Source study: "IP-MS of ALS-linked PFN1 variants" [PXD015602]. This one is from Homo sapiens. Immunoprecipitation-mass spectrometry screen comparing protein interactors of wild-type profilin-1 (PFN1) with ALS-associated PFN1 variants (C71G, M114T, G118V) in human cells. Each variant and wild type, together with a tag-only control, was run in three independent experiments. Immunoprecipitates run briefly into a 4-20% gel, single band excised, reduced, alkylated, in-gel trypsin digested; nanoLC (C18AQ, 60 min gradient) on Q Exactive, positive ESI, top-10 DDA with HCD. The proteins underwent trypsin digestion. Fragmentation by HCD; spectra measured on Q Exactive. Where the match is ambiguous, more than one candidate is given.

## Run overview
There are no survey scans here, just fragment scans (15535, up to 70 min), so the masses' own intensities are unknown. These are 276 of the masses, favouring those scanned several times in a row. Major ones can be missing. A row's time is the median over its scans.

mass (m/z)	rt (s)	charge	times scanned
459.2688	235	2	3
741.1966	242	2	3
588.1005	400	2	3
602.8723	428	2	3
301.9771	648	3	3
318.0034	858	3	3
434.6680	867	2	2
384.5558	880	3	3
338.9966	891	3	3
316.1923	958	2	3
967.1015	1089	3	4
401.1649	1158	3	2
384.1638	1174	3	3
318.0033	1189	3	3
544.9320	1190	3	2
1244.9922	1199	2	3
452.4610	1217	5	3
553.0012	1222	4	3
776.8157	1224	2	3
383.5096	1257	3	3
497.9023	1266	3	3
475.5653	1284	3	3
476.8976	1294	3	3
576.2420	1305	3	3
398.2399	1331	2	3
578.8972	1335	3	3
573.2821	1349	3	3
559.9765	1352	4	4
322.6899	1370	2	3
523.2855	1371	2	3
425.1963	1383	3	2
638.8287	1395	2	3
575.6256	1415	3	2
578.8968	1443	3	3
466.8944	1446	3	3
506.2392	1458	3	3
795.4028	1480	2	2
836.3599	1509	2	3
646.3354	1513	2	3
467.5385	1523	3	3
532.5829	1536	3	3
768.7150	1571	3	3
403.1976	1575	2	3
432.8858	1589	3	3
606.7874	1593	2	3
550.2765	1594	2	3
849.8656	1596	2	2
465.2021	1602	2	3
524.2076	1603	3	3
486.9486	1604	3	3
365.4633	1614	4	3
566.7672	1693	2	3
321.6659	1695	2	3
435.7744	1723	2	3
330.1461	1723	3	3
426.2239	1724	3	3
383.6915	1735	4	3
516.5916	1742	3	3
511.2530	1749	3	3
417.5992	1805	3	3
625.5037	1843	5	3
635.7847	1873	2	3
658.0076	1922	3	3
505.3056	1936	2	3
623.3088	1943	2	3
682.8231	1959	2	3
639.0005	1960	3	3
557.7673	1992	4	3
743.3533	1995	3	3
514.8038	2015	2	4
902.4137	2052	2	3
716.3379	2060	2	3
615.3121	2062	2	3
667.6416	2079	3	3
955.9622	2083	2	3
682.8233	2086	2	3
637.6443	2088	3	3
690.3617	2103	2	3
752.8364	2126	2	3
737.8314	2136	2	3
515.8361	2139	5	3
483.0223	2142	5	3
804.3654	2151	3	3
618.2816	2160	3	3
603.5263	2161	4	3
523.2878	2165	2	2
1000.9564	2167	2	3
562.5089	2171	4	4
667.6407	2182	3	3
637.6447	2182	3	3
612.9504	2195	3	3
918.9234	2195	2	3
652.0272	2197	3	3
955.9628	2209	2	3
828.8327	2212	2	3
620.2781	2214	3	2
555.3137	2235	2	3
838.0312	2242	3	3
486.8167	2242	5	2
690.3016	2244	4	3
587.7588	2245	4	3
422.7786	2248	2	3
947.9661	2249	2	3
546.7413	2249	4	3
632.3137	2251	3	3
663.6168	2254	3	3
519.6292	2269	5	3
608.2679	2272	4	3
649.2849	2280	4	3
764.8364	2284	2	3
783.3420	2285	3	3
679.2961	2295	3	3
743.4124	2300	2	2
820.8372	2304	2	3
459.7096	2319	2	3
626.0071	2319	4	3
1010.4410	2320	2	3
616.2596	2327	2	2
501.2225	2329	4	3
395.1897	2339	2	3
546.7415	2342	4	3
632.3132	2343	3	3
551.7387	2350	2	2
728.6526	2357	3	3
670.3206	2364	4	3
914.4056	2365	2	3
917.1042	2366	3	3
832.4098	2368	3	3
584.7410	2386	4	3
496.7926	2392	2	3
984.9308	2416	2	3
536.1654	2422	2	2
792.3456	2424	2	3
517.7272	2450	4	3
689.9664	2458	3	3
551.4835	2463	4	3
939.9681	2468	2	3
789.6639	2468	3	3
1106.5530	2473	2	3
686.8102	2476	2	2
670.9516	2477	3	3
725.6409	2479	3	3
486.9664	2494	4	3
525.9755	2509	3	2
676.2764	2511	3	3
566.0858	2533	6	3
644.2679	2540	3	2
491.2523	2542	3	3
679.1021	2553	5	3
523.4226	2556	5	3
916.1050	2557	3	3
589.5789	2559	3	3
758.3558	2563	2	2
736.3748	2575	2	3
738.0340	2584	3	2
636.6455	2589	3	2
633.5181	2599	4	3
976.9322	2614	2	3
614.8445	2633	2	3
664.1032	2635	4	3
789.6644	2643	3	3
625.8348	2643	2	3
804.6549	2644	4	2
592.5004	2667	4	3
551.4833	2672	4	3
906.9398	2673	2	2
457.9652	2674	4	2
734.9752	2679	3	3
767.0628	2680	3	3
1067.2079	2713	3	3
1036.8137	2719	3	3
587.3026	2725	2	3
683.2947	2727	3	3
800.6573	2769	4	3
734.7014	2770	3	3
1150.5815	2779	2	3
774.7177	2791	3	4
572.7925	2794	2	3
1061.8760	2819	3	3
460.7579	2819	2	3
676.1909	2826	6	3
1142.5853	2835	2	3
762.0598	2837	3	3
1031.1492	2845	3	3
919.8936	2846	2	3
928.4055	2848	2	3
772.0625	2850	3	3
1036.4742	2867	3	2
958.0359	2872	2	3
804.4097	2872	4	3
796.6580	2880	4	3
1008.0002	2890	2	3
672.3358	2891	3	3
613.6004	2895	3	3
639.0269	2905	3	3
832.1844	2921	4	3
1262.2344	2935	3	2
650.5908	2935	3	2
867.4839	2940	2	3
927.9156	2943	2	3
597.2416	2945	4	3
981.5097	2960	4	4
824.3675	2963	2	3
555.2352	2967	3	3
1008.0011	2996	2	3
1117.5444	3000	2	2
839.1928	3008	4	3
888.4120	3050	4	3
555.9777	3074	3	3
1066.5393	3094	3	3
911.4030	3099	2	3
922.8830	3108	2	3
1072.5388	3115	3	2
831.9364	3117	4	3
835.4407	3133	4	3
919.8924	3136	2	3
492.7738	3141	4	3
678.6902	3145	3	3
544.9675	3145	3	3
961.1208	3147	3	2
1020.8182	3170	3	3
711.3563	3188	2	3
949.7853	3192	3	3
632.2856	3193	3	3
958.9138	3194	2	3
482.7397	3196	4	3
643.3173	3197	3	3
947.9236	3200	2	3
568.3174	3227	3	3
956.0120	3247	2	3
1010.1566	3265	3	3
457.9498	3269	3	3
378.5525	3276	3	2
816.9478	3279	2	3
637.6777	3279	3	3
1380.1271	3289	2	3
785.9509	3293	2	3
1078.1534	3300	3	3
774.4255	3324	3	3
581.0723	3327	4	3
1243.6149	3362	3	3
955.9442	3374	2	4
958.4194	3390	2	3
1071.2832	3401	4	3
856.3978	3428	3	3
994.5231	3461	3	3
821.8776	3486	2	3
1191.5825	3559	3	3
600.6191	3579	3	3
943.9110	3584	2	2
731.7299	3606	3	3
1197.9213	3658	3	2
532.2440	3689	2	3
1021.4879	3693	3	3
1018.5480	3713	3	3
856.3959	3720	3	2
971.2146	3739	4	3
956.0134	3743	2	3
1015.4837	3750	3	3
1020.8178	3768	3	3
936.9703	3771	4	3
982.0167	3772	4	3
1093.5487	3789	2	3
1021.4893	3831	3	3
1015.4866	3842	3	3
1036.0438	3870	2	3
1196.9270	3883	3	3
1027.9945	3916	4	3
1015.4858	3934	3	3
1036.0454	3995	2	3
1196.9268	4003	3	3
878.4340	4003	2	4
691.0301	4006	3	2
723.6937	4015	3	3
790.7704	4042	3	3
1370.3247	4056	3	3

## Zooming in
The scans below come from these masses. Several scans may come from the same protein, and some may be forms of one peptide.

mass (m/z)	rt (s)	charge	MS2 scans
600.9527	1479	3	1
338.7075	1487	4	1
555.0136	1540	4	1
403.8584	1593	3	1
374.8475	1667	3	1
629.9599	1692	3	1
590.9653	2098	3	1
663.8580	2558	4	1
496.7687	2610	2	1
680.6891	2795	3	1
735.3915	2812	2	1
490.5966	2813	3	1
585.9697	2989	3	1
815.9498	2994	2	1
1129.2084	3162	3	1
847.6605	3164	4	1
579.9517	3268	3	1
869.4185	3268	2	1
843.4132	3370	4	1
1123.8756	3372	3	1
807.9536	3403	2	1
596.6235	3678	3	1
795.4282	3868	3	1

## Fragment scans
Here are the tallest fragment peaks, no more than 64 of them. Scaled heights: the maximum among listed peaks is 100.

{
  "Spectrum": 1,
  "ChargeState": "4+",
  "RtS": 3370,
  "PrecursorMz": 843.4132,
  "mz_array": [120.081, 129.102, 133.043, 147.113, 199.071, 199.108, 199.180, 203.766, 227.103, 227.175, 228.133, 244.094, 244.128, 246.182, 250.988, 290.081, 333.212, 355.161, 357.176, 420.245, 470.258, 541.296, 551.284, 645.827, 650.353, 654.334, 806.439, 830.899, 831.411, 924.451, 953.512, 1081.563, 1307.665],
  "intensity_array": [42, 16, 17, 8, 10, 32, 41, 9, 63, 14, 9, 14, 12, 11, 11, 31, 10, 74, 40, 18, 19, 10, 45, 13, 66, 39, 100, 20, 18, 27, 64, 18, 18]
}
Fragment assignments:
  806.439 y8
  355.161 PEQ internal
  650.353 y6
  953.512 y9
  227.103 EP internal
  551.284 y5
  120.081 F immonium
  199.180 a2
  357.176 LNE internal
  654.334 y12++
  199.108 EP-CO internal
  290.081 C[+57.0215]E internal
  830.899 b14++
  470.258 b4
  1081.563 y10
  420.245 y4
  1307.665 y12
  133.043 C(cam) immonium
  129.102 y1-H2O
  244.094 NE internal
  227.175 b2
  645.827 y12-NH3++
  246.182 y2
  541.296 y10++
  333.212 y3
  228.133 LN internal
  147.113 y1
Sequences that fit:
- ILNELAELKNEYDDLC[+57.0215]EPEQFGVVMSSVK isolated at M+1 - 90%
Protein: Protein diaphanous homolog 2 (DIAPH2, O60879)

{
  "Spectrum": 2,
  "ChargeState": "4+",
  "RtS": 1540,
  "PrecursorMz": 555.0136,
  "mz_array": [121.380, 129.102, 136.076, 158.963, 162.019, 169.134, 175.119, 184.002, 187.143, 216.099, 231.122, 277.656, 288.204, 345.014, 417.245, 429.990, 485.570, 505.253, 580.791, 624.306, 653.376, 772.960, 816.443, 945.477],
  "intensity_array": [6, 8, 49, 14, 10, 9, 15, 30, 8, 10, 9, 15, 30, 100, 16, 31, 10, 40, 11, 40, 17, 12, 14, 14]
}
Fragment assignments:
  136.076 Y immonium
  624.306 y10++
  288.204 y2
  653.376 y5
  417.245 y3
  175.119 y1
  277.656 y4++
  945.477 y7
  816.443 y6
  580.791 y9++
  216.099 SQ internal
Sequences that fit:
- NSKHEC[+57.0215]TLSSQEYVHELR - 99%
Protein: Protein diaphanous homolog 2 (DIAPH2, O60879)

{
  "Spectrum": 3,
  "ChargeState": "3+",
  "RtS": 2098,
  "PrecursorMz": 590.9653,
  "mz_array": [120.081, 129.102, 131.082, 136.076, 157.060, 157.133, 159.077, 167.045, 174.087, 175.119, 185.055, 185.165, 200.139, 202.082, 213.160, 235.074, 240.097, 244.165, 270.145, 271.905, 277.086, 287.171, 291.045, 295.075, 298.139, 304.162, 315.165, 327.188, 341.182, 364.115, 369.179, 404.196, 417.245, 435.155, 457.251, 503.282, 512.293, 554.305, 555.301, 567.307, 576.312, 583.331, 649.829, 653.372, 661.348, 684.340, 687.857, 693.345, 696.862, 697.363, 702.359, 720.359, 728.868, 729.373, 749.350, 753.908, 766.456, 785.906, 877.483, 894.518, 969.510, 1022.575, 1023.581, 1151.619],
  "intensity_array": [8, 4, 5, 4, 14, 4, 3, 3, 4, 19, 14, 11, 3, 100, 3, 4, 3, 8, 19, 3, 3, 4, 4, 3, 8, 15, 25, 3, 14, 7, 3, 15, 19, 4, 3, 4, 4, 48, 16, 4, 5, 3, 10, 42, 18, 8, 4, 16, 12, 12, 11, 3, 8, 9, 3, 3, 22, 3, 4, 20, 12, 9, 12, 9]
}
Fragment assignments:
  202.082 b2
  554.305 y4
  653.372 y5
  315.165 b3
  766.456 y6
  894.518 y7
  417.245 y3
  175.119 y1
  661.348 y11-CH4SO++
  693.345 y11++
  304.162 y2
  185.055 b2-NH3
  697.363 y12-CH4SO++ isotope
  696.862 y12-CH4SO++
  185.165 IV-CO internal
  649.829 y10++
  1022.575 y8
  1151.619 y9
  729.373 y12++ isotope
  298.139 b3-NH3
  728.868 y12++
  684.340 y11-H2O++
  364.115 SM[+15.9949]E internal
  131.082 AS-CO internal
  576.312 y9++
  503.282 y8-NH3++
  287.171 a3
  174.087 a2
  877.483 y7-NH3
  235.074 SM[+15.9949] internal
  567.307 y9-H2O++
  435.155 ASM[+15.9949]E internal
  159.077 AS internal
  369.179 b4-NH3
  327.188 y5++
  277.086 M[+15.9949]E internal
  213.160 IV internal
Sequences that fit:
- SNLASM[+15.9949]EQQIVHLER - 99%
Protein: Protein diaphanous homolog 2 (DIAPH2, O60879)

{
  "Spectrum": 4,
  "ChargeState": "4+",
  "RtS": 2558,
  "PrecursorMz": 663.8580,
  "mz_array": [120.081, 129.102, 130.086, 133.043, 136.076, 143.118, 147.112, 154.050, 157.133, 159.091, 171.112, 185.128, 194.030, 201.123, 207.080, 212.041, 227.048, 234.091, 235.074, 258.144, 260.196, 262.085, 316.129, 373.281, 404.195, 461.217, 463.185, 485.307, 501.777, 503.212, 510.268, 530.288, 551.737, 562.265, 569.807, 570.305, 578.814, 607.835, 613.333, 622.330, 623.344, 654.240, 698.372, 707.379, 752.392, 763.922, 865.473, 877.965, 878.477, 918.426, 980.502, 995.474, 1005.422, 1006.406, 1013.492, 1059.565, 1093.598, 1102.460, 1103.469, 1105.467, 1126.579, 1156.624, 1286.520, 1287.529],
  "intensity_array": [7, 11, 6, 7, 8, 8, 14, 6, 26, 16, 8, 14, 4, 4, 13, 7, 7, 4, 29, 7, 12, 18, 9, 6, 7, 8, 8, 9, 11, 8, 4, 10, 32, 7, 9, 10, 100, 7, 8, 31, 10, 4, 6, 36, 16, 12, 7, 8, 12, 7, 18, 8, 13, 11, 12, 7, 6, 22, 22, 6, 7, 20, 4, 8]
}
Fragment assignments:
  578.814 y11++
  707.379 y14++
  622.330 y12++
  157.133 a2
  1156.624 y11
  752.392 b9-H2O
  147.112 y1
  185.128 b2
  763.922 y15++
  1013.492 b12
  260.196 y2
  129.102 y1-H2O
  501.777 y9++
  570.305 y11-NH3++
  530.288 y10++
  569.807 y11-H2O++
  171.112 IG internal
  143.118 IG-CO internal
  995.474 b12-H2O
  258.144 IGS internal
  1126.579 b13
  1059.565 y10
  698.372 y14-H2O++
  130.086 y1-NH3
  373.281 y3
  201.123 LS internal
Sequences that fit:
- AIGSSPLGSGEGLLGLSPGPNGHSHLLK - 90%
Protein: Ribonucleoprotein PTB-binding 1 (RAVER1, Q8IY67)

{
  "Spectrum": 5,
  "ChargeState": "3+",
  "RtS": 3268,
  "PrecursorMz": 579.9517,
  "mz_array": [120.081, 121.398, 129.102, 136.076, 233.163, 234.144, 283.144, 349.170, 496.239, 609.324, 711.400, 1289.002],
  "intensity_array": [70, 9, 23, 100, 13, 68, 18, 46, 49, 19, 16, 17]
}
Fragment assignments:
  136.076 Y immonium
  120.081 F immonium
  234.144 y2
  496.239 y4
  349.170 y3
  129.102 y1-H2O
  609.324 y5
Sequences that fit:
- LYENLGEYFIFDSK - 90%
Protein: Protein diaphanous homolog 2 (DIAPH2, O60879)

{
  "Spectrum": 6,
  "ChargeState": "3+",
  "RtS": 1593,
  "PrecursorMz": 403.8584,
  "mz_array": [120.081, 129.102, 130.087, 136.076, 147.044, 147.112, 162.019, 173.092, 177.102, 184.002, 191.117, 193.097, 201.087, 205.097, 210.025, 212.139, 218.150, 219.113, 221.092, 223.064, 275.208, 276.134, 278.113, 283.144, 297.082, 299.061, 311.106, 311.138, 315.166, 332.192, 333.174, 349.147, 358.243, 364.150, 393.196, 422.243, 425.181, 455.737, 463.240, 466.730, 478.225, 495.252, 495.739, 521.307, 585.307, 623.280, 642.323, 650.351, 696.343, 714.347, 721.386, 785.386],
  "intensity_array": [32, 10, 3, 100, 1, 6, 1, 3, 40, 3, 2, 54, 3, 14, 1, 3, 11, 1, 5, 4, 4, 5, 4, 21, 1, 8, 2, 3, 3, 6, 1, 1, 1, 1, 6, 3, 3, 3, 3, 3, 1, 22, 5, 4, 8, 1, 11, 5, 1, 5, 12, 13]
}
Fragment assignments:
  136.076 Y immonium
  193.097 a2
  177.102 GF-CO internal
  120.081 F immonium
  205.097 GF internal
  785.386 y6
  721.386 y6-CH4SO
  129.102 y1-H2O
  585.307 y4
  393.196 y6++
  147.112 y1
  276.134 GFA internal
  650.351 y5-CH4SO
  714.347 y5
  221.092 b2
  275.208 y2
  521.307 y4-CH4SO
  278.113 b3
  466.730 y7++
  201.087 AE internal
  422.243 y3
  173.092 AE-CO internal
  130.087 y1-NH3
  425.181 b4
  191.117 FA-CO internal
  311.106 YM[+15.9949] internal
  364.150 AEY internal
  358.243 y3-CH4SO
  696.343 y5-H2O
  219.113 FA internal
Sequences that fit:
- GYGFAEYM[+15.9949]KK - 99%
Protein: Ribonucleoprotein PTB-binding 1 (RAVER1, Q8IY67)

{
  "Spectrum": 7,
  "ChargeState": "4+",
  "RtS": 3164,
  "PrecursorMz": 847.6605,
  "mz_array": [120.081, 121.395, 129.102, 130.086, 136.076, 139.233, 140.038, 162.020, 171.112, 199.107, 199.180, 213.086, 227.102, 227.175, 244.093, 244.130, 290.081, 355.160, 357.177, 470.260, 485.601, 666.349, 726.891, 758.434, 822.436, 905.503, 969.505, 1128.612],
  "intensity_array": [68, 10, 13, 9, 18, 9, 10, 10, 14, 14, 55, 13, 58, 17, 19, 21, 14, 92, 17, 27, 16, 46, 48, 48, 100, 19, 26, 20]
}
Fragment assignments:
  822.436 y8
  355.160 PEQ internal
  120.081 F immonium
  227.102 EP internal
  199.180 a2
  758.434 y8-CH4SO
  666.349 y6
  470.260 b4
  969.505 y9
  244.093 NE internal
  905.503 y9-CH4SO
  136.076 Y immonium
  357.177 LNE internal
  227.175 b2
  290.081 C[+57.0215]E internal
  199.107 EP-CO internal
  129.102 y1-H2O
  130.086 y1-NH3
Sequences that fit:
- ILNELAELKNEYDDLC[+57.0215]EPEQFGVVM[+15.9949]SSVK isolated at M+2 - 60%
Protein: Protein diaphanous homolog 2 (DIAPH2, O60879), if the peptide is right

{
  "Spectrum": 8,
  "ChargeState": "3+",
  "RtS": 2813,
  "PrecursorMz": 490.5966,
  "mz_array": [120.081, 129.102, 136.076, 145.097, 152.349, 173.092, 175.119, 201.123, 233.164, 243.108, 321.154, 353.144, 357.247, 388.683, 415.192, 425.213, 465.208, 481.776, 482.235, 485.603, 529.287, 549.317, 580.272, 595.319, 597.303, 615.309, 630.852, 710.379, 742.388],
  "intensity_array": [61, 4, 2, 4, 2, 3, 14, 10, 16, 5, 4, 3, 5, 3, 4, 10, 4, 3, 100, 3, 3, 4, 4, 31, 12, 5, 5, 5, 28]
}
Fragment assignments:
  482.235 y4
  120.081 F immonium
  595.319 y5
  742.388 y6
  175.119 y1
  597.303 b6-H2O
  425.213 y3
  201.123 LS internal
  710.379 b7-H2O
  615.309 b6
  243.108 QN internal
  321.154 y2-NH3
  415.192 b4
  145.097 a2
  465.208 y4-NH3
  173.092 b2
  136.076 Y immonium
Sequences that fit:
- TAQNLSIFLGSYR - 99%
Protein: Protein diaphanous homolog 2 (DIAPH2, O60879)

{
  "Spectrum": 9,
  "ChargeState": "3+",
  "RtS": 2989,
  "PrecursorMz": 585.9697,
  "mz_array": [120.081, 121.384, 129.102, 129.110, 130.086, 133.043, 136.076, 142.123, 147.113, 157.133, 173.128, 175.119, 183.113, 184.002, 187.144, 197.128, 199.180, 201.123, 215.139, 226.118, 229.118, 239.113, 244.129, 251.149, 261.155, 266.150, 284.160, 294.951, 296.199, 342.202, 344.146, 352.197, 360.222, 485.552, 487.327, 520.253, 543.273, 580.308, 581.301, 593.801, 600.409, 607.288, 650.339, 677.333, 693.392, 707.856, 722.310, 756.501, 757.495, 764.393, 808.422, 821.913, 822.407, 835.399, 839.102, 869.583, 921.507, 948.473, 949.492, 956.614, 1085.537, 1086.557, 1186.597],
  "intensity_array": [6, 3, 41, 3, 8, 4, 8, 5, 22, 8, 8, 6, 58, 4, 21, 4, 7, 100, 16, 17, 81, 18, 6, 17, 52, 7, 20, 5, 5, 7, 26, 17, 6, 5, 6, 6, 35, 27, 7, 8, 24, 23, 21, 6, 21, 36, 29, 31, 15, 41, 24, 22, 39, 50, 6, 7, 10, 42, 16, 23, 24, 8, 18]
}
Fragment assignments:
  201.123 a2
  229.118 b2
  261.155 y2
  835.399 y7
  948.473 y8
  129.102 y1-H2O
  764.393 y13++
  822.407 y14++ isotope
  707.856 y12++
  543.273 y9++
  722.310 y6
  344.146 DID internal
  1085.537 y9
  808.422 b7
  607.288 y5
  821.913 y14++
  147.113 y1
  650.339 y11++
  239.113 TH internal
  1186.597 y10
  352.197 LTH internal
  251.149 HL internal
  921.507 b8
  593.801 y10++
  130.086 y1-NH3
  342.202 b3
  244.129 y2-NH3
  360.222 y3
  520.253 y4
  133.043 C(cam) immonium
Sequences that fit:
- LDIDLTHLIDSC[+57.0215]VNK - 99%
Protein: Protein diaphanous homolog 2 (DIAPH2, O60879)
Probable co-eluting peptide: LTSLGVIGALVK (2+), giving b2 215.139, y6 600.409, y8 756.501, y9 869.583, y10 956.614

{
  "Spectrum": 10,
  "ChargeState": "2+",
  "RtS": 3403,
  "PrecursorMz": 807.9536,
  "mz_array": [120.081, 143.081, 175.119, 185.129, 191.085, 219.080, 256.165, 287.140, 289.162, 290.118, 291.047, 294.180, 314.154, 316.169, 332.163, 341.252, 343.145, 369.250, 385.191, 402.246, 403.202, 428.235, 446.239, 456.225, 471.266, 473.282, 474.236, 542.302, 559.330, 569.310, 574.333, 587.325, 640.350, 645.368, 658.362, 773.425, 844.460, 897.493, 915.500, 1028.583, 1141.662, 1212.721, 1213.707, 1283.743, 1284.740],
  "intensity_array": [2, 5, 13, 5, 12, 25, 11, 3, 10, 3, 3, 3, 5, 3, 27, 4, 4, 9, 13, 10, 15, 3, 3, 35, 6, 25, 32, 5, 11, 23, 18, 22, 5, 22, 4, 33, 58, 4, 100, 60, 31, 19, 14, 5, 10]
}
Fragment assignments:
  915.500 y9
  1028.583 y10
  844.460 y8
  456.225 b5-H2O
  773.425 y7
  474.236 b5
  1141.662 y11
  332.163 b3
  219.080 b2
  473.282 y4
  569.310 b6-H2O
  587.325 b6
  645.368 y6
  574.333 y5
  403.202 b4
  175.119 y1
  385.191 b4-H2O
  191.085 a2
  559.330 a6
  256.165 LAA internal
  289.162 y2
  402.246 y3
  369.250 LAAL internal
  1283.743 y13
  314.154 b3-H2O
  185.129 LA internal
  143.081 AA internal
  897.493 y9-H2O
  316.169 MLA internal
Sequences that fit:
- SMLAALIAAQATALNR - 99%
Protein: Ribonucleoprotein PTB-binding 1 (RAVER1, Q8IY67)

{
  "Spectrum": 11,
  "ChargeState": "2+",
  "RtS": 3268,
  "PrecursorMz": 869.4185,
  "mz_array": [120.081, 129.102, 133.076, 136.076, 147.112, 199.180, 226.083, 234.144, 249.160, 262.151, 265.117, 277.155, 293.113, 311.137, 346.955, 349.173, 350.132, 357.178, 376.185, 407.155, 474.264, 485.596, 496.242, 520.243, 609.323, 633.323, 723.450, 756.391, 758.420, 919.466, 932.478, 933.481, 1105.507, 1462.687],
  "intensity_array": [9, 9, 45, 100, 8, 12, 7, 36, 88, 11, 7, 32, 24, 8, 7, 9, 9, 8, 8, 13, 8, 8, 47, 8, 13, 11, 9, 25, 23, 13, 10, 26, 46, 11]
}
The same neutral mass as scan 5, at another charge and at about the same time. Shared peaks include that scan's y2, y3, y4 and y5.
Fragment assignments:
  136.076 Y immonium
  249.160 a2
  496.242 y4
  1105.507 y9
  234.144 y2
  277.155 b2
  756.391 y6
  293.113 YE internal
  609.323 y5
  919.466 y7
  407.155 YEN internal
  633.323 b5
  120.081 F immonium
  349.173 y3
  129.102 y1-H2O
  350.132 GEY internal
  357.178 ENL internal
  520.243 b4
  311.137 YF internal
  147.112 y1
  376.185 IFD internal
  265.117 YE-CO internal
Sequences that fit:
- LYENLGEYFIFDSK - 99%
Protein: Protein diaphanous homolog 2 (DIAPH2, O60879)

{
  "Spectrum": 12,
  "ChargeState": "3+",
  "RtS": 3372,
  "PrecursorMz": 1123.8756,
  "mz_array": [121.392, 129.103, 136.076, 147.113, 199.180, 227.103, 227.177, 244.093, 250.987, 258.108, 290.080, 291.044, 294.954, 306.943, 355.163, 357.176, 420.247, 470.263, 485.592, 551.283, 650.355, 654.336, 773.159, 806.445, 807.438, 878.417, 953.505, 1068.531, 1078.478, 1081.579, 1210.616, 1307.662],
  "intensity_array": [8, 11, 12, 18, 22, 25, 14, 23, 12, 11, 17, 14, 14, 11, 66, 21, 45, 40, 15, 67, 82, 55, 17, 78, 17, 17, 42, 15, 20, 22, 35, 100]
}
Fragment assignments:
  1307.662 y12
  650.355 y6
  806.445 y8
  551.283 y5
  355.163 PEQ internal
  654.336 y12++
  420.247 y4
  953.505 y9
  470.263 b4
  1210.616 y11
  227.103 EP internal
  244.093 NE internal
  199.180 a2
  1081.579 y10
  357.176 LNE internal
  147.113 y1
  290.080 C[+57.0215]E internal
  227.177 b2
  136.076 Y immonium
  129.103 y1-H2O
  258.108 EQ internal
Sequences that fit:
- ILNELAELKNEYDDLC[+57.0215]EPEQFGVVMSSVK - 90%
Protein: Protein diaphanous homolog 2 (DIAPH2, O60879)

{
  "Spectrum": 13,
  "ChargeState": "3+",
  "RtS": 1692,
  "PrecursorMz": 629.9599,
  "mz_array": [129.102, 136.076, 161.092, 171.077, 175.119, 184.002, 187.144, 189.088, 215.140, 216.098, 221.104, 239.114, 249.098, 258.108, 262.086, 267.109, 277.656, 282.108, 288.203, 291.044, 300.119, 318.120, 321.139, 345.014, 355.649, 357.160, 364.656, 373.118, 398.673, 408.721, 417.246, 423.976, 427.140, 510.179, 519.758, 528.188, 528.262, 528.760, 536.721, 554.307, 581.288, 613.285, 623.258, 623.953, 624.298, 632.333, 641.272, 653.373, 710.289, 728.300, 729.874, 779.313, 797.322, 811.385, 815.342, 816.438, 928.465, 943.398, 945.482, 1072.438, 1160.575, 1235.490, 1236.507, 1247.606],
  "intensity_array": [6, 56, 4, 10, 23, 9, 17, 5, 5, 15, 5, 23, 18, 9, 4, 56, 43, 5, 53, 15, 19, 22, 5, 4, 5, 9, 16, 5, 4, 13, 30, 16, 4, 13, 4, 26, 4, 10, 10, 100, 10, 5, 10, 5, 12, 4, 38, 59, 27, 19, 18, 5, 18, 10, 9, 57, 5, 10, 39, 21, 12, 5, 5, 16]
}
Compared with scan 2, this peptide measures about 329.17 Da lighter. The peaks in common include that scan's y1, y2, y3, y4++, y5, y6, y7 and y10++.
Fragment assignments:
  554.307 y4
  653.373 y5
  816.438 y6
  136.076 Y immonium
  267.109 b2
  288.203 y2
  277.656 y4++
  945.482 y7
  641.272 b5
  417.246 y3
  710.289 b6-H2O
  528.188 b4
  175.119 y1
  239.114 a2
  1072.438 b9
  728.300 b6
  797.322 b7-H2O
  249.098 b2-H2O
  187.144 TL-CO internal
  1247.606 y10
  364.656 b6++
  216.098 SQ internal
  408.721 y6++
  510.179 b4-H2O
  624.298 y10++
  1160.575 y9
  528.760 y8-NH3++
  623.258 b5-H2O
  536.721 b9++
  811.385 y13++
  943.398 b8
  258.108 QE internal
  815.342 b7
  321.139 b5++
  215.140 TL internal
  355.649 b6-H2O++
  1235.490 b10
  623.953 precursor-H2O+++
  262.086 C[+57.0215]T internal
  427.140 b3
  528.262 y8-H2O++
Sequences that fit:
- HEC[+57.0215]TLSSQEYVHELR - 99%
Protein: Protein diaphanous homolog 2 (DIAPH2, O60879)

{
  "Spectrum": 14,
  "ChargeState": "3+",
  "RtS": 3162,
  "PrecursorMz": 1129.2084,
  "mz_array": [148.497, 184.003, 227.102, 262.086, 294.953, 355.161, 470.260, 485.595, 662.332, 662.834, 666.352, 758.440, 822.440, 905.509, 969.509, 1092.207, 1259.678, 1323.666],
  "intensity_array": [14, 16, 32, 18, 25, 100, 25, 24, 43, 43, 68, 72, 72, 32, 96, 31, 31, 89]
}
Compared with scan 12, the neutral mass is about 16.00 Da heavier. Recurring here: that scan's b4. Moved by the same mass, divided by the ion's charge: that scan's y6 to 666.352, y8 to 822.440, y9 to 969.509, y12 to 1323.666, y12++ to 662.332.
Fragment assignments:
  355.161 PEQ internal
  969.509 y9
  1323.666 y12
  758.440 y8-CH4SO
  822.440 y8
  666.352 y6
  662.834 y12++ isotope
  662.332 y12++
  227.102 EP internal
  905.509 y9-CH4SO
  470.260 b4
Sequences that fit:
- ILNELAELKNEYDDLC[+57.0215]EPEQFGVVM[+15.9949]SSVK - 60%
Protein: Protein diaphanous homolog 2 (DIAPH2, O60879), if the peptide is right

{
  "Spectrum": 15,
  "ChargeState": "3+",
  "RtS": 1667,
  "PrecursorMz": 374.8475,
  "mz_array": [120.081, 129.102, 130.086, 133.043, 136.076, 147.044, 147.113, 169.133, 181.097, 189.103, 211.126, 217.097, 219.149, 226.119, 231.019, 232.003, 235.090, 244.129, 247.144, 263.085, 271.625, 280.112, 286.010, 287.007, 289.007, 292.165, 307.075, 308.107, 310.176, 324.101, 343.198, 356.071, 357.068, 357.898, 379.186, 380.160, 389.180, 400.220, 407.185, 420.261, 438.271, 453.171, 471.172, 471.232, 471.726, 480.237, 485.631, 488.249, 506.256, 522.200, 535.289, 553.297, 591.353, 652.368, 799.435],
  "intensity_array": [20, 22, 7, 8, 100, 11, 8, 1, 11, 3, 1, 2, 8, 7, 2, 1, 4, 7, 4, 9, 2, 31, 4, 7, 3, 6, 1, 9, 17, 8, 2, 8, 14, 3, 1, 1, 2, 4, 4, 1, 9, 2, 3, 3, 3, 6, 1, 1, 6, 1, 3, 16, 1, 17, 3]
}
Fragment assignments:
  136.076 Y immonium
  280.112 C[+57.0215]F-CO internal
  129.102 y1-H2O
  120.081 F immonium
  652.368 y5
  310.176 y2
  553.297 y4
  308.107 C[+57.0215]F internal
  438.271 y3
  219.149 FV-CO internal
  133.043 C(cam) immonium
  324.101 b2
  147.113 y1
  130.086 y1-NH3
  244.129 DK internal
  480.237 y7++
  292.165 y2-H2O
  407.185 b6++
  400.220 y6++
  247.144 FV internal
  471.726 y7-NH3++
  471.172 b3
  799.435 y6
  535.289 y4-H2O
  471.232 y7-H2O++
  343.198 VDK internal
  522.200 C[+57.0215]FVD internal
  420.261 y3-H2O
  211.126 y3-NH3++
Sequences that fit:
- YC[+57.0215]FVDKYK - 99%
Protein: Ribonucleoprotein PTB-binding 1 (RAVER1, Q8IY67)

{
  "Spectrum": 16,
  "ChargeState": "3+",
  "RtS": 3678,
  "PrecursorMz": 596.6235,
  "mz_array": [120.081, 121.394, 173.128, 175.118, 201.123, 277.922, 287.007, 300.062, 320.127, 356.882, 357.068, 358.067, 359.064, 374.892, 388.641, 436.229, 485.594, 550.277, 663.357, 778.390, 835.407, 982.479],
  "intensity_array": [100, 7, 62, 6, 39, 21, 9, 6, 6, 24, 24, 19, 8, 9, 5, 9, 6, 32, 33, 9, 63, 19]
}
Fragment assignments:
  120.081 F immonium
  835.407 y7
  173.128 a2
  201.123 b2
  663.357 y5
  550.277 y4
  982.479 y8
  436.229 y3
  778.390 y6
  175.118 y1
  320.127 FGD internal
Sequences that fit:
- TVSIEEFFGDLNNFR - 99%
Protein: Protein diaphanous homolog 2 (DIAPH2, O60879)

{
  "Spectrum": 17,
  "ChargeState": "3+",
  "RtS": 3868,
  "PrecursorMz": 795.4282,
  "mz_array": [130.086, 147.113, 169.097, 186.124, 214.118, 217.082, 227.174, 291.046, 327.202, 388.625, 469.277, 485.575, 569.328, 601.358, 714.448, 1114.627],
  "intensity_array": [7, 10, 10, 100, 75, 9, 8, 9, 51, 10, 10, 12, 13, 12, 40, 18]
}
Fragment assignments:
  186.124 a2
  214.118 b2
  327.202 b3
  714.448 y6
  569.328 b5
  147.113 y1
  469.277 LIQN internal
  217.082 SE internal
  227.174 IL internal
  130.086 y1-NH3
Sequences that fit:
- NVILEVNEDMLSEALIQNLVK - 90%
Protein: Protein diaphanous homolog 2 (DIAPH2, O60879)

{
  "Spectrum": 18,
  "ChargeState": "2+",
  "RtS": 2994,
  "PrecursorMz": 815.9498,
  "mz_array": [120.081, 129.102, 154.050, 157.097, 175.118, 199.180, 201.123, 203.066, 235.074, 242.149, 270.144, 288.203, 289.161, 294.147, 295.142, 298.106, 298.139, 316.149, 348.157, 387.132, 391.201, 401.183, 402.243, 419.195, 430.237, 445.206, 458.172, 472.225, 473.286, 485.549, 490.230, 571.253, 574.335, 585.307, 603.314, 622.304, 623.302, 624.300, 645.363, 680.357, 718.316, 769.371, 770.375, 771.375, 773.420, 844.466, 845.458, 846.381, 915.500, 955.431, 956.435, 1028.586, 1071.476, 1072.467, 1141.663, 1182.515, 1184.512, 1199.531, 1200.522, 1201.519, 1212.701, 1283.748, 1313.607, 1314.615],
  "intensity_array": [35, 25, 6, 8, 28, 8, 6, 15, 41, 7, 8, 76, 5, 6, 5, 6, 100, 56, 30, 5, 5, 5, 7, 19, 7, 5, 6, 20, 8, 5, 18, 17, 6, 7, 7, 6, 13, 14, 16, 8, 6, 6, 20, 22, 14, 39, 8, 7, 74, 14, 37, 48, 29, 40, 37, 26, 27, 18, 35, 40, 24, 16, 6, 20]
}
Against scan 10, this peptide measures about 15.99 Da heavier. Shared peaks include that scan's y5, y6, y7, y8, y9, y10, y11 and y13. Shifted by that mass: that scan's b2 to 235.074, b3 to 348.157, b4 to 419.195, b5 to 490.230, b6 to 603.314.
Fragment assignments:
  915.500 y9
  1028.586 y10
  235.074 b2
  844.466 y8
  1141.663 y11
  348.157 b3
  175.118 y1
  1212.701 y12
  472.225 b5-H2O
  419.195 b4
  490.230 b5
  1283.748 y13
  645.363 y6
  773.420 y7
  473.286 y4
  402.243 y3
  585.307 b6-H2O
  603.314 b6
  574.335 y5
  289.161 y2
  391.201 a4
  401.183 b4-H2O
Sequences that fit:
- SM[+15.9949]LAALIAAQATALNR - 99%
Protein: Ribonucleoprotein PTB-binding 1 (RAVER1, Q8IY67)

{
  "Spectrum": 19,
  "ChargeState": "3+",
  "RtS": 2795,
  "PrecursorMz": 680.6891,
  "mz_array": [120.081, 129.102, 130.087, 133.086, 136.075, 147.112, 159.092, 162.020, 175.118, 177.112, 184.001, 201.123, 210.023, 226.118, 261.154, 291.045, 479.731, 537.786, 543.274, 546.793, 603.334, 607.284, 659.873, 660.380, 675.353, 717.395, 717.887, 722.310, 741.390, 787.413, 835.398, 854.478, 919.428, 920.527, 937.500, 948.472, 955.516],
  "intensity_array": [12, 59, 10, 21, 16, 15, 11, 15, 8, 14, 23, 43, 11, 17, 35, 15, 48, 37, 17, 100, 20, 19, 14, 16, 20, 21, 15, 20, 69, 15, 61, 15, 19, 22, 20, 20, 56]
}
Relative to scan 9, the neutral mass is about 284.16 Da heavier. The peaks in common include scan 9's y1, y2, y5, y6, y7, y8 and y9++.
Fragment assignments:
  546.793 b9++
  741.390 b6
  835.398 y7
  129.102 y1-H2O
  955.516 b8
  537.786 b9-H2O++
  261.154 y2
  717.395 b12++
  948.472 y8
  722.310 y6
  603.334 b10++
  937.500 b8-H2O
  607.284 y5
  543.274 y9++
  660.380 b11++ isotope
  147.112 y1
  854.478 b7
  659.873 b11++
  130.087 y1-NH3
Sequences that fit:
- QRLDIDLTHLIDSC[+57.0215]VNK - 99%
Protein: Protein diaphanous homolog 2 (DIAPH2, O60879)

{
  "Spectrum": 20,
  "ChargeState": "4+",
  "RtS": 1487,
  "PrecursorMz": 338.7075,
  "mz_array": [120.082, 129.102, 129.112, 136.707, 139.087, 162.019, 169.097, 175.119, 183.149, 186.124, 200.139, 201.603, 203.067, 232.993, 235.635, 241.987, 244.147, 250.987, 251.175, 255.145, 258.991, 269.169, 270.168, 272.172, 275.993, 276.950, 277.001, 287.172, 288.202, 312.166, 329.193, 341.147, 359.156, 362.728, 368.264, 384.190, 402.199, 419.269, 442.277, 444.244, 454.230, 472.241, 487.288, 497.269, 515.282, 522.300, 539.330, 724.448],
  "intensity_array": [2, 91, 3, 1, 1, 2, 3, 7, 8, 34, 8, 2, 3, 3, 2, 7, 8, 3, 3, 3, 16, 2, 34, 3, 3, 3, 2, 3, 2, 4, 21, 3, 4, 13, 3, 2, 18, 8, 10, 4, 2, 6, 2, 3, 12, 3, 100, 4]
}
Fragment assignments:
  539.330 y5
  270.168 y5++
  186.124 GK internal
  329.193 y3
  402.199 b4
  362.728 y7++
  515.282 b5
  442.277 y4
  419.269 y8++
  200.139 b2
  175.119 y1
  444.244 KSDL internal
  724.448 y7
  312.166 y3-NH3
  129.112 R immonium
  272.172 y2
  255.145 y2-NH3
  203.067 SD internal
  522.300 y5-NH3
  287.172 b3
  497.269 b5-H2O
  201.603 b4++
  487.288 a5
  384.190 b4-H2O
Sequences that fit:
- AKSDLLGKPLGPR - 99%
Protein: Ribonucleoprotein PTB-binding 1 (RAVER1, Q8IY67)

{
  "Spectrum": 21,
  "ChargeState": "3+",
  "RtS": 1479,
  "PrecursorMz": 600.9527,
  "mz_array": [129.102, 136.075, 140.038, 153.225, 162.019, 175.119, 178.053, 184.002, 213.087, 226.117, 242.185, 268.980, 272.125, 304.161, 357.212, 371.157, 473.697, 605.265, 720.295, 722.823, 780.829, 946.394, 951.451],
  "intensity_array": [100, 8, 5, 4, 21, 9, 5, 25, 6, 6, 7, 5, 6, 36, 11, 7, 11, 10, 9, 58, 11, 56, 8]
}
Fragment assignments:
  722.823 y12++
  946.394 y7
  304.161 y2
  473.697 y7++
  357.212 b3
  605.265 y4
  720.295 y5
  175.119 y1
  242.185 b2
  371.157 PDAS internal
  213.087 DP internal
Sequences that fit:
- IKDPDASKPEDWDER - 99%
Protein: Calreticulin (CALR, P27797)

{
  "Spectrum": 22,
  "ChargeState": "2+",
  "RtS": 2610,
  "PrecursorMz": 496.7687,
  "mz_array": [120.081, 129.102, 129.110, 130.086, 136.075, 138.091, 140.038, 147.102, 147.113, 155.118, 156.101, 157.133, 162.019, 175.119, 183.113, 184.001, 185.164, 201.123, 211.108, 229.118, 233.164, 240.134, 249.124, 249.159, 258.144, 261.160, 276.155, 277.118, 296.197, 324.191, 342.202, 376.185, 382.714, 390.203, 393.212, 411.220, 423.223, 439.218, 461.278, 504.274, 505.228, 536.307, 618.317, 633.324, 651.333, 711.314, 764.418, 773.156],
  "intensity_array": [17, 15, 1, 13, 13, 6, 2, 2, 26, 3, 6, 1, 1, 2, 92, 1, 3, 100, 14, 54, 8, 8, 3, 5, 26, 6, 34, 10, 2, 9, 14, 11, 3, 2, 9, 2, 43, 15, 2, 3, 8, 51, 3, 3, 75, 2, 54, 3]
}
Fragment assignments:
  201.123 a2
  651.333 y5
  229.118 b2
  764.418 y6
  536.307 y4
  423.223 y3
  276.155 y2
  147.113 y1
  258.144 y2-H2O
  120.081 F immonium
  439.218 b4-H2O
  129.102 y1-H2O
  211.108 b2-H2O
  342.202 b3
  130.086 y1-NH3
  376.185 DLF internal
  277.118 FE internal
  324.191 b3-H2O
  233.164 LF-CO internal
  505.228 DLFE internal
  261.160 LF internal
  633.324 y5-H2O
  382.714 y6++
  249.124 FE-CO internal
  390.203 LFE internal
Sequences that fit:
- EVLDLFEK - 99%
Protein: Protein diaphanous homolog 2 (DIAPH2, O60879)

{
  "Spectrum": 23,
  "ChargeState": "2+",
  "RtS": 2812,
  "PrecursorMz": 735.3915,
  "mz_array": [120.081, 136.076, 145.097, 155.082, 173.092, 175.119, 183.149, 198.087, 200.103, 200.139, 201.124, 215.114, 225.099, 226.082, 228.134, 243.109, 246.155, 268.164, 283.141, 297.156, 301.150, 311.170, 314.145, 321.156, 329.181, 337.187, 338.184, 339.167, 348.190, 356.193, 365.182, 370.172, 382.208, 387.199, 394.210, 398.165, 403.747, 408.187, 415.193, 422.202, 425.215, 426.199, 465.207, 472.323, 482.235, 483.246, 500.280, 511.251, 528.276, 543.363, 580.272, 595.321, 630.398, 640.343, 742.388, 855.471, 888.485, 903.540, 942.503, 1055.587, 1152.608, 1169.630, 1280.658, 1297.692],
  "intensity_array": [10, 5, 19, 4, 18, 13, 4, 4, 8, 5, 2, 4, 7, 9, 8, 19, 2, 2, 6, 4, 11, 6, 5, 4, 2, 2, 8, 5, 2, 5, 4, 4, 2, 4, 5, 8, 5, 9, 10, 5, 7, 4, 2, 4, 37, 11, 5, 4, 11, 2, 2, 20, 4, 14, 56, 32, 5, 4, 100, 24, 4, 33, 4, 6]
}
Same neutral mass as scan 8, in a different charge state and at about the same time. Shared peaks include scan 8's b2, b4, y1, y3, y4, y5 and y6.
Fragment assignments:
  942.503 y8
  742.388 y6
  482.235 y4
  1169.630 y10
  855.471 y7
  1055.587 y9
  595.321 y5
  145.097 a2
  243.109 QN internal
  173.092 b2
  640.343 y11-H2O++
  175.119 y1
  528.276 b5
  301.150 b3
  415.193 b4
  120.081 F immonium
  408.187 y3-NH3
  398.165 b4-NH3
  338.184 y2
  228.134 NL internal
  200.103 AQ internal
  425.215 y3
  283.141 b3-H2O
  1297.692 y11
  136.076 Y immonium
  356.193 QNL internal
  314.145 AQN internal
  500.280 a5
  200.139 NL-CO internal
  1280.658 y11-NH3
  321.156 y2-NH3
  155.082 b2-H2O
  215.114 QN-CO internal
  1152.608 y10-NH3
  511.251 b5-NH3
  387.199 a4
  348.190 SIF internal
  465.207 y4-NH3
  201.124 LS internal
Sequences that fit:
- TAQNLSIFLGSYR - 99%
Protein: Protein diaphanous homolog 2 (DIAPH2, O60879)

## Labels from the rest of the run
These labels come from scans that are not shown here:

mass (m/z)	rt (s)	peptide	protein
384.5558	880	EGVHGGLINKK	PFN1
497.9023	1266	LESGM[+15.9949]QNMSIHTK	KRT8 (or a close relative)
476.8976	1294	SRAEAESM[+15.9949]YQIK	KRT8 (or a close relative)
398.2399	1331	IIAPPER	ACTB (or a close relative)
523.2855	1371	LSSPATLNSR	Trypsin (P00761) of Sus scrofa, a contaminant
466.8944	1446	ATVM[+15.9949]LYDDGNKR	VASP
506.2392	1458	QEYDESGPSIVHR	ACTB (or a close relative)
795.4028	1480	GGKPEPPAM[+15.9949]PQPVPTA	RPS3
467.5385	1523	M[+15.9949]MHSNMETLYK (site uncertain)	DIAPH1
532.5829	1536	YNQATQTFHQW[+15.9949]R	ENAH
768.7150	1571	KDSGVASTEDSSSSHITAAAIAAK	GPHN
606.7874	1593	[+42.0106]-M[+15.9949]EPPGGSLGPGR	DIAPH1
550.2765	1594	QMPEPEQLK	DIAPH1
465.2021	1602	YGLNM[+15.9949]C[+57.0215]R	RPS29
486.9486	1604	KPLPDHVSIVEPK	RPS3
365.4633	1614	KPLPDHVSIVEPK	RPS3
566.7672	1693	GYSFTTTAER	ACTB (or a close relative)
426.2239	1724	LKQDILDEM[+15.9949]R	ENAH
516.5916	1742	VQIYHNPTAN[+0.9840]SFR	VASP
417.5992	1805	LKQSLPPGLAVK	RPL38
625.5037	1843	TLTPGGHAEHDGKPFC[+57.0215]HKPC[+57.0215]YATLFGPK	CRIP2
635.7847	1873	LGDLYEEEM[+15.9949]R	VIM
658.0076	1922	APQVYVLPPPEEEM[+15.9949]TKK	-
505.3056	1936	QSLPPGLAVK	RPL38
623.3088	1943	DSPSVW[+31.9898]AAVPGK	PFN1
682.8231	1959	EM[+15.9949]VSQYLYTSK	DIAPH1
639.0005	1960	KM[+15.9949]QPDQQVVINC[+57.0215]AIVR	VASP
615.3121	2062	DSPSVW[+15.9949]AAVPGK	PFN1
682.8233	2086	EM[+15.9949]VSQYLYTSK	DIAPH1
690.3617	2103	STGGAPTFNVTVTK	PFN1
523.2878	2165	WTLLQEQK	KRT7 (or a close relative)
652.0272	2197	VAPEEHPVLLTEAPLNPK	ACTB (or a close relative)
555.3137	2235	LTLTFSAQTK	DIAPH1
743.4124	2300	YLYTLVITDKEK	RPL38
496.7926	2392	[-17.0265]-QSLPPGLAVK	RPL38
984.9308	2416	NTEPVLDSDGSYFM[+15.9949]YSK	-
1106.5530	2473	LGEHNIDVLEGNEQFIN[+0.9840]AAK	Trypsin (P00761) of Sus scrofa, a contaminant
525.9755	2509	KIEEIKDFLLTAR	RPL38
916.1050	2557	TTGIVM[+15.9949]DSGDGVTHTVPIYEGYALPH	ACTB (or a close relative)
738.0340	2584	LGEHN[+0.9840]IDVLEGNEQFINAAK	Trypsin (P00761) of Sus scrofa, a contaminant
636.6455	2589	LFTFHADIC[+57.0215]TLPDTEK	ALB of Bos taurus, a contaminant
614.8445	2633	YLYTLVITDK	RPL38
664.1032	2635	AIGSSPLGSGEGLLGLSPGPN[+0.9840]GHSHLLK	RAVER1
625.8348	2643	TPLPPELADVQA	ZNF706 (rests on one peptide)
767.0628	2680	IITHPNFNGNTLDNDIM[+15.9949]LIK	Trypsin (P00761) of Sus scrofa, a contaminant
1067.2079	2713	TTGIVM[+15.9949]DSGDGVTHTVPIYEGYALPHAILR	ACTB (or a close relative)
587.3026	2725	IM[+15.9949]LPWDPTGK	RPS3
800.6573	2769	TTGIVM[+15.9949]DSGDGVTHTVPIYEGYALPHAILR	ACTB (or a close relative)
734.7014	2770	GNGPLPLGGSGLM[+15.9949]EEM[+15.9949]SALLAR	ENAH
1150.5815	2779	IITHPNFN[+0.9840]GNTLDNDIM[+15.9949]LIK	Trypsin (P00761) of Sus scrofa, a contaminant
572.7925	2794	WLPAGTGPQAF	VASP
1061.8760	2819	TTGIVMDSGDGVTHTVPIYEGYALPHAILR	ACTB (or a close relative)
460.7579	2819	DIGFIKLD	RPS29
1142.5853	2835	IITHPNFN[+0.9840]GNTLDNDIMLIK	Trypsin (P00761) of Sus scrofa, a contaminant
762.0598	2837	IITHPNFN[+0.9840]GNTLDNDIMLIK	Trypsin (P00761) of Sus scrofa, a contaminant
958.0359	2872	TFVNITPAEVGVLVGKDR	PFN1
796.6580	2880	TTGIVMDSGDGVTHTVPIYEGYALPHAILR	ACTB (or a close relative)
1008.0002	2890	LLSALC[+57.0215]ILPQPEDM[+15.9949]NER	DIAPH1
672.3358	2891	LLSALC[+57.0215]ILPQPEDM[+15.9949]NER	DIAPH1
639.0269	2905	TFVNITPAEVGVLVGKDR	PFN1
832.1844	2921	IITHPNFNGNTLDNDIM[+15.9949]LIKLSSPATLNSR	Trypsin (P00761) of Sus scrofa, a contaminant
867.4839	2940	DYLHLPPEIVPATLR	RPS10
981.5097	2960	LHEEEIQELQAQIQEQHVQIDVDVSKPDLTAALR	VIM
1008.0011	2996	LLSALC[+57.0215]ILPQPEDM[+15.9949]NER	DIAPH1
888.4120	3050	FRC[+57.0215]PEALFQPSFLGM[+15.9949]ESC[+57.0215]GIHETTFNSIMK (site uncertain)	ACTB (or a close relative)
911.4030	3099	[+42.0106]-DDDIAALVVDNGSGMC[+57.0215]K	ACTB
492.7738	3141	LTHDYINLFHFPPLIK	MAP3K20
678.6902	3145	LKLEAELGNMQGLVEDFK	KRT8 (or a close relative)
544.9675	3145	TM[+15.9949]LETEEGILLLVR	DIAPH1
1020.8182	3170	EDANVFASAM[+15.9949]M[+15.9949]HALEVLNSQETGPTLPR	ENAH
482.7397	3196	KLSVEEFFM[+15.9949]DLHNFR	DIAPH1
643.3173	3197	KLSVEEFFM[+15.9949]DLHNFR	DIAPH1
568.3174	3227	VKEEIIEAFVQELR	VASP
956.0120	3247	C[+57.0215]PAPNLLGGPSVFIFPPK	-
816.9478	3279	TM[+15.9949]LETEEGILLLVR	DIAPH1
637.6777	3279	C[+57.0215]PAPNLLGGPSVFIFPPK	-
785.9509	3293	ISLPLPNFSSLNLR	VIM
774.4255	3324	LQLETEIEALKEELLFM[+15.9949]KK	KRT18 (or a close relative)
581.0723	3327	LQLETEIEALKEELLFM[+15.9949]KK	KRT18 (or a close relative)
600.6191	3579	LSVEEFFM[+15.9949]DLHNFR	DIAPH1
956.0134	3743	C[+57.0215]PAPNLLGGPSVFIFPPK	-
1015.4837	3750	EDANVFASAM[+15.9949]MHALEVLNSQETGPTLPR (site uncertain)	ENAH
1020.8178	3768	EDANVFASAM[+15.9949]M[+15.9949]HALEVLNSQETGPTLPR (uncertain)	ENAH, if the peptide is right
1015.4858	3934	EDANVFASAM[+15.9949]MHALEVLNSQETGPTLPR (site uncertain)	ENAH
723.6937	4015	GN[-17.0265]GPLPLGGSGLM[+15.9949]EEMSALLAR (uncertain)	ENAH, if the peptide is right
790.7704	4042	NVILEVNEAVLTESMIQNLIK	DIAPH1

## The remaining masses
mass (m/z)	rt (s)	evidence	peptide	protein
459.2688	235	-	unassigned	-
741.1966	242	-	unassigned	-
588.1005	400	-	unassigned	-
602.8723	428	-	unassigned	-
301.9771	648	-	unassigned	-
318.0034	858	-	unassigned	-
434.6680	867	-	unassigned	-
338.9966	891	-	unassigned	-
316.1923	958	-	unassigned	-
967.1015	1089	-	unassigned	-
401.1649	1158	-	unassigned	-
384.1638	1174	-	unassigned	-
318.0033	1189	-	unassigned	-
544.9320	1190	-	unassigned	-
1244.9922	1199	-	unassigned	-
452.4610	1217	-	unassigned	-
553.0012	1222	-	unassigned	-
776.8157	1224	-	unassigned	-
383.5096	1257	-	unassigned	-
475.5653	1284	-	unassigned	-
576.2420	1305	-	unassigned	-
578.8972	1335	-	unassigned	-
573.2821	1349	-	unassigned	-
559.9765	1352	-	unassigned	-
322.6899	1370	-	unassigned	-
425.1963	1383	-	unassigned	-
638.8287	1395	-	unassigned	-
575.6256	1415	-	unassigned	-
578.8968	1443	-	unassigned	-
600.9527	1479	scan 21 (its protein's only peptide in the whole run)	IKDPDASKPEDWDER	CALR (rests on one peptide)
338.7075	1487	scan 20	AKSDLLGKPLGPR	RAVER1
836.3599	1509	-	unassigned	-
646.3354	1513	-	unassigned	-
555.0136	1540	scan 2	NSKHEC[+57.0215]TLSSQEYVHELR	DIAPH2
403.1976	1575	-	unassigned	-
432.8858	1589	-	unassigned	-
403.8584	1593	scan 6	GYGFAEYM[+15.9949]KK	RAVER1
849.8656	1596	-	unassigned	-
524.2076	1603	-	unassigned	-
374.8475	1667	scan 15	YC[+57.0215]FVDKYK	RAVER1
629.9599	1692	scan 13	HEC[+57.0215]TLSSQEYVHELR	DIAPH2
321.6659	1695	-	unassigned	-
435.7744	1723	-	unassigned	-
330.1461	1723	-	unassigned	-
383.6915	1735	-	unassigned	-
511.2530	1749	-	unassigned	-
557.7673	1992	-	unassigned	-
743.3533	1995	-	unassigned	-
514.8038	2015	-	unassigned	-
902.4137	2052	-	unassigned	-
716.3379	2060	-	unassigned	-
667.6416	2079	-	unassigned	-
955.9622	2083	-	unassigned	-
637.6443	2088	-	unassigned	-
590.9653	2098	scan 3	SNLASM[+15.9949]EQQIVHLER	DIAPH2
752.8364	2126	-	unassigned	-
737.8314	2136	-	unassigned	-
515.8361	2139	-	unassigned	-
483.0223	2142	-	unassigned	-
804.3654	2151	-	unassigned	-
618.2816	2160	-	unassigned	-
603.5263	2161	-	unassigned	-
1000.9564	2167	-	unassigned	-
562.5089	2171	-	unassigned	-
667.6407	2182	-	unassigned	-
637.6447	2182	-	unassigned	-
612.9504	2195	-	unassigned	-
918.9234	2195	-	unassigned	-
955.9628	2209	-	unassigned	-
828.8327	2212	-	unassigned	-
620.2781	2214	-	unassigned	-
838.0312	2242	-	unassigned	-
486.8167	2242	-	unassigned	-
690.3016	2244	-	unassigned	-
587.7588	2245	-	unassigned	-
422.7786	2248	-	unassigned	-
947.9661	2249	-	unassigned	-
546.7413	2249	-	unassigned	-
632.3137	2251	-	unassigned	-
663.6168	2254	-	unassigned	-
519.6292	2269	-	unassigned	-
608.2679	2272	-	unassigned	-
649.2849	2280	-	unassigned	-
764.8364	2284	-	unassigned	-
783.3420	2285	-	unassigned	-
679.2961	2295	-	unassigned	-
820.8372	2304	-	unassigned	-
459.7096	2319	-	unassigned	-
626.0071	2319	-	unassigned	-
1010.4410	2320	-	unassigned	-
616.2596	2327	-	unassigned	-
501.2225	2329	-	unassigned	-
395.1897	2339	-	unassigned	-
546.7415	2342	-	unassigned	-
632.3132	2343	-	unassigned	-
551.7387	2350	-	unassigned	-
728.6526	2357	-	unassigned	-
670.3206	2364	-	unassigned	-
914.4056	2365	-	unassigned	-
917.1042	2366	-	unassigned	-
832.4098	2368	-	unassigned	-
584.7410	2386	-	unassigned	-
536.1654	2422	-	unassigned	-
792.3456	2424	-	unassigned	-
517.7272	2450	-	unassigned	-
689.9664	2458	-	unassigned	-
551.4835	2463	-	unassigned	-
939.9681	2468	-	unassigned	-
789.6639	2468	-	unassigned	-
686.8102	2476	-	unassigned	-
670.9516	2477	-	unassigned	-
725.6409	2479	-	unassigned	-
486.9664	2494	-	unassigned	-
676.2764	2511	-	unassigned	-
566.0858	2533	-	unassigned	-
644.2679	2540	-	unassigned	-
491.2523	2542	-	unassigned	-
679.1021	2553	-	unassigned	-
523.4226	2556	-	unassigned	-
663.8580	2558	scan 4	AIGSSPLGSGEGLLGLSPGPNGHSHLLK	RAVER1
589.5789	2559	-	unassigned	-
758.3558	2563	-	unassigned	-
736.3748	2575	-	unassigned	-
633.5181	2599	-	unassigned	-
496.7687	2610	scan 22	EVLDLFEK	DIAPH2
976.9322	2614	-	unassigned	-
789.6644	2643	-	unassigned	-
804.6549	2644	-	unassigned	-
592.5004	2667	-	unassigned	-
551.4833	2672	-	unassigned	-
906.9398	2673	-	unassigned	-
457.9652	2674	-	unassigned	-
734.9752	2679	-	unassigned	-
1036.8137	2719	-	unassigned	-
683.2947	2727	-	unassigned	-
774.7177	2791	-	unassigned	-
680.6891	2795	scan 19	QRLDIDLTHLIDSC[+57.0215]VNK	DIAPH2
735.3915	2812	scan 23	TAQNLSIFLGSYR	DIAPH2
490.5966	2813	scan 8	TAQNLSIFLGSYR	DIAPH2
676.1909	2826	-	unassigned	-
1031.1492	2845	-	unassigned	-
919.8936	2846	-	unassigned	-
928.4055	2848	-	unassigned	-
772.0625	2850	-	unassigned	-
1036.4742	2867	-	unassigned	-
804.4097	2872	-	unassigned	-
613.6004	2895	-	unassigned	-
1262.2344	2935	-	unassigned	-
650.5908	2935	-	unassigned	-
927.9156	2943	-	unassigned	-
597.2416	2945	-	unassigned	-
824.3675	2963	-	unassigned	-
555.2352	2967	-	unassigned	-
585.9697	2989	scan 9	LDIDLTHLIDSC[+57.0215]VNK	DIAPH2
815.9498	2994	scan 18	SM[+15.9949]LAALIAAQATALNR	RAVER1
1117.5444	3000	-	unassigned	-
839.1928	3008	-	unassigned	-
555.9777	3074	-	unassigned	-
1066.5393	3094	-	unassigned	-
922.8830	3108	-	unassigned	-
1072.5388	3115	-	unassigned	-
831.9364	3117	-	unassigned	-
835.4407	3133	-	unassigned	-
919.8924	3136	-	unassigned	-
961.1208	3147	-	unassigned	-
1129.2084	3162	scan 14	ILNELAELKNEYDDLC[+57.0215]EPEQFGVVM[+15.9949]SSVK (uncertain)	DIAPH2, if the peptide is right
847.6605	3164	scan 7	ILNELAELKNEYDDLC[+57.0215]EPEQFGVVM[+15.9949]SSVK isolated at M+2 (uncertain)	DIAPH2, if the peptide is right
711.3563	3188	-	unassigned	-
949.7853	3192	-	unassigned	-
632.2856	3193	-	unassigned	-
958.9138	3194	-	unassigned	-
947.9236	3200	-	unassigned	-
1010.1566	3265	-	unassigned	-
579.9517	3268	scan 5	LYENLGEYFIFDSK	DIAPH2
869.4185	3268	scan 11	LYENLGEYFIFDSK	DIAPH2
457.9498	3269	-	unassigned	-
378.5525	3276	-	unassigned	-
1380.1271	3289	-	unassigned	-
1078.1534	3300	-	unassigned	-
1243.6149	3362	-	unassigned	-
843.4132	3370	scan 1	ILNELAELKNEYDDLC[+57.0215]EPEQFGVVMSSVK isolated at M+1	DIAPH2
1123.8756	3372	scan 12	ILNELAELKNEYDDLC[+57.0215]EPEQFGVVMSSVK	DIAPH2
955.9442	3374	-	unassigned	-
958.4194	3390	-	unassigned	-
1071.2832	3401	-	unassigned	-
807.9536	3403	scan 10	SMLAALIAAQATALNR	RAVER1
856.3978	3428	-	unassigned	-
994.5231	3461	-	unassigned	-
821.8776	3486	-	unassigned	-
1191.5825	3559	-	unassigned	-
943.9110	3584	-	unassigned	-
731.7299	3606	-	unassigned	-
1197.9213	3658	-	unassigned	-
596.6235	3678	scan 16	TVSIEEFFGDLNNFR	DIAPH2
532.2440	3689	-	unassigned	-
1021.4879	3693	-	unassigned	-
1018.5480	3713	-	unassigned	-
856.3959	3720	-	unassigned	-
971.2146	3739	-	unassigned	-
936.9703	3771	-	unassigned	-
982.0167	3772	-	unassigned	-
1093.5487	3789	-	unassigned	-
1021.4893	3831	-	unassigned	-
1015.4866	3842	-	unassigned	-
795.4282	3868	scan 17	NVILEVNEDMLSEALIQNLVK	DIAPH2
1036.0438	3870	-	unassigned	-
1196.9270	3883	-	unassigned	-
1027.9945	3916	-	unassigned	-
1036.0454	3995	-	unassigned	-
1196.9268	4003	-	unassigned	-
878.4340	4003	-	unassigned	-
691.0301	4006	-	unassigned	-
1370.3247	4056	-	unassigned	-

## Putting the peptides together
- Scans 1, 2, 3, 5, 8, 9, 11, 12, 13, 16, 17, 19, 22 and 23: 11 peptides of Protein diaphanous homolog 2 (DIAPH2, O60879). These scans cover residues 105-112, 154-171, 471-487, 713-725, 733-753, 760-788, 914-928 and 971-999 of its 1101 residues. Scans 7 and 14 may belong here too.
- Scans 4, 6, 10, 15, 18 and 20: 5 peptides of Ribonucleoprotein PTB-binding 1 (RAVER1, Q8IY67). These scans cover residues 86-93, 174-183, 189-201, 305-320 and 508-535 of its 606 residues.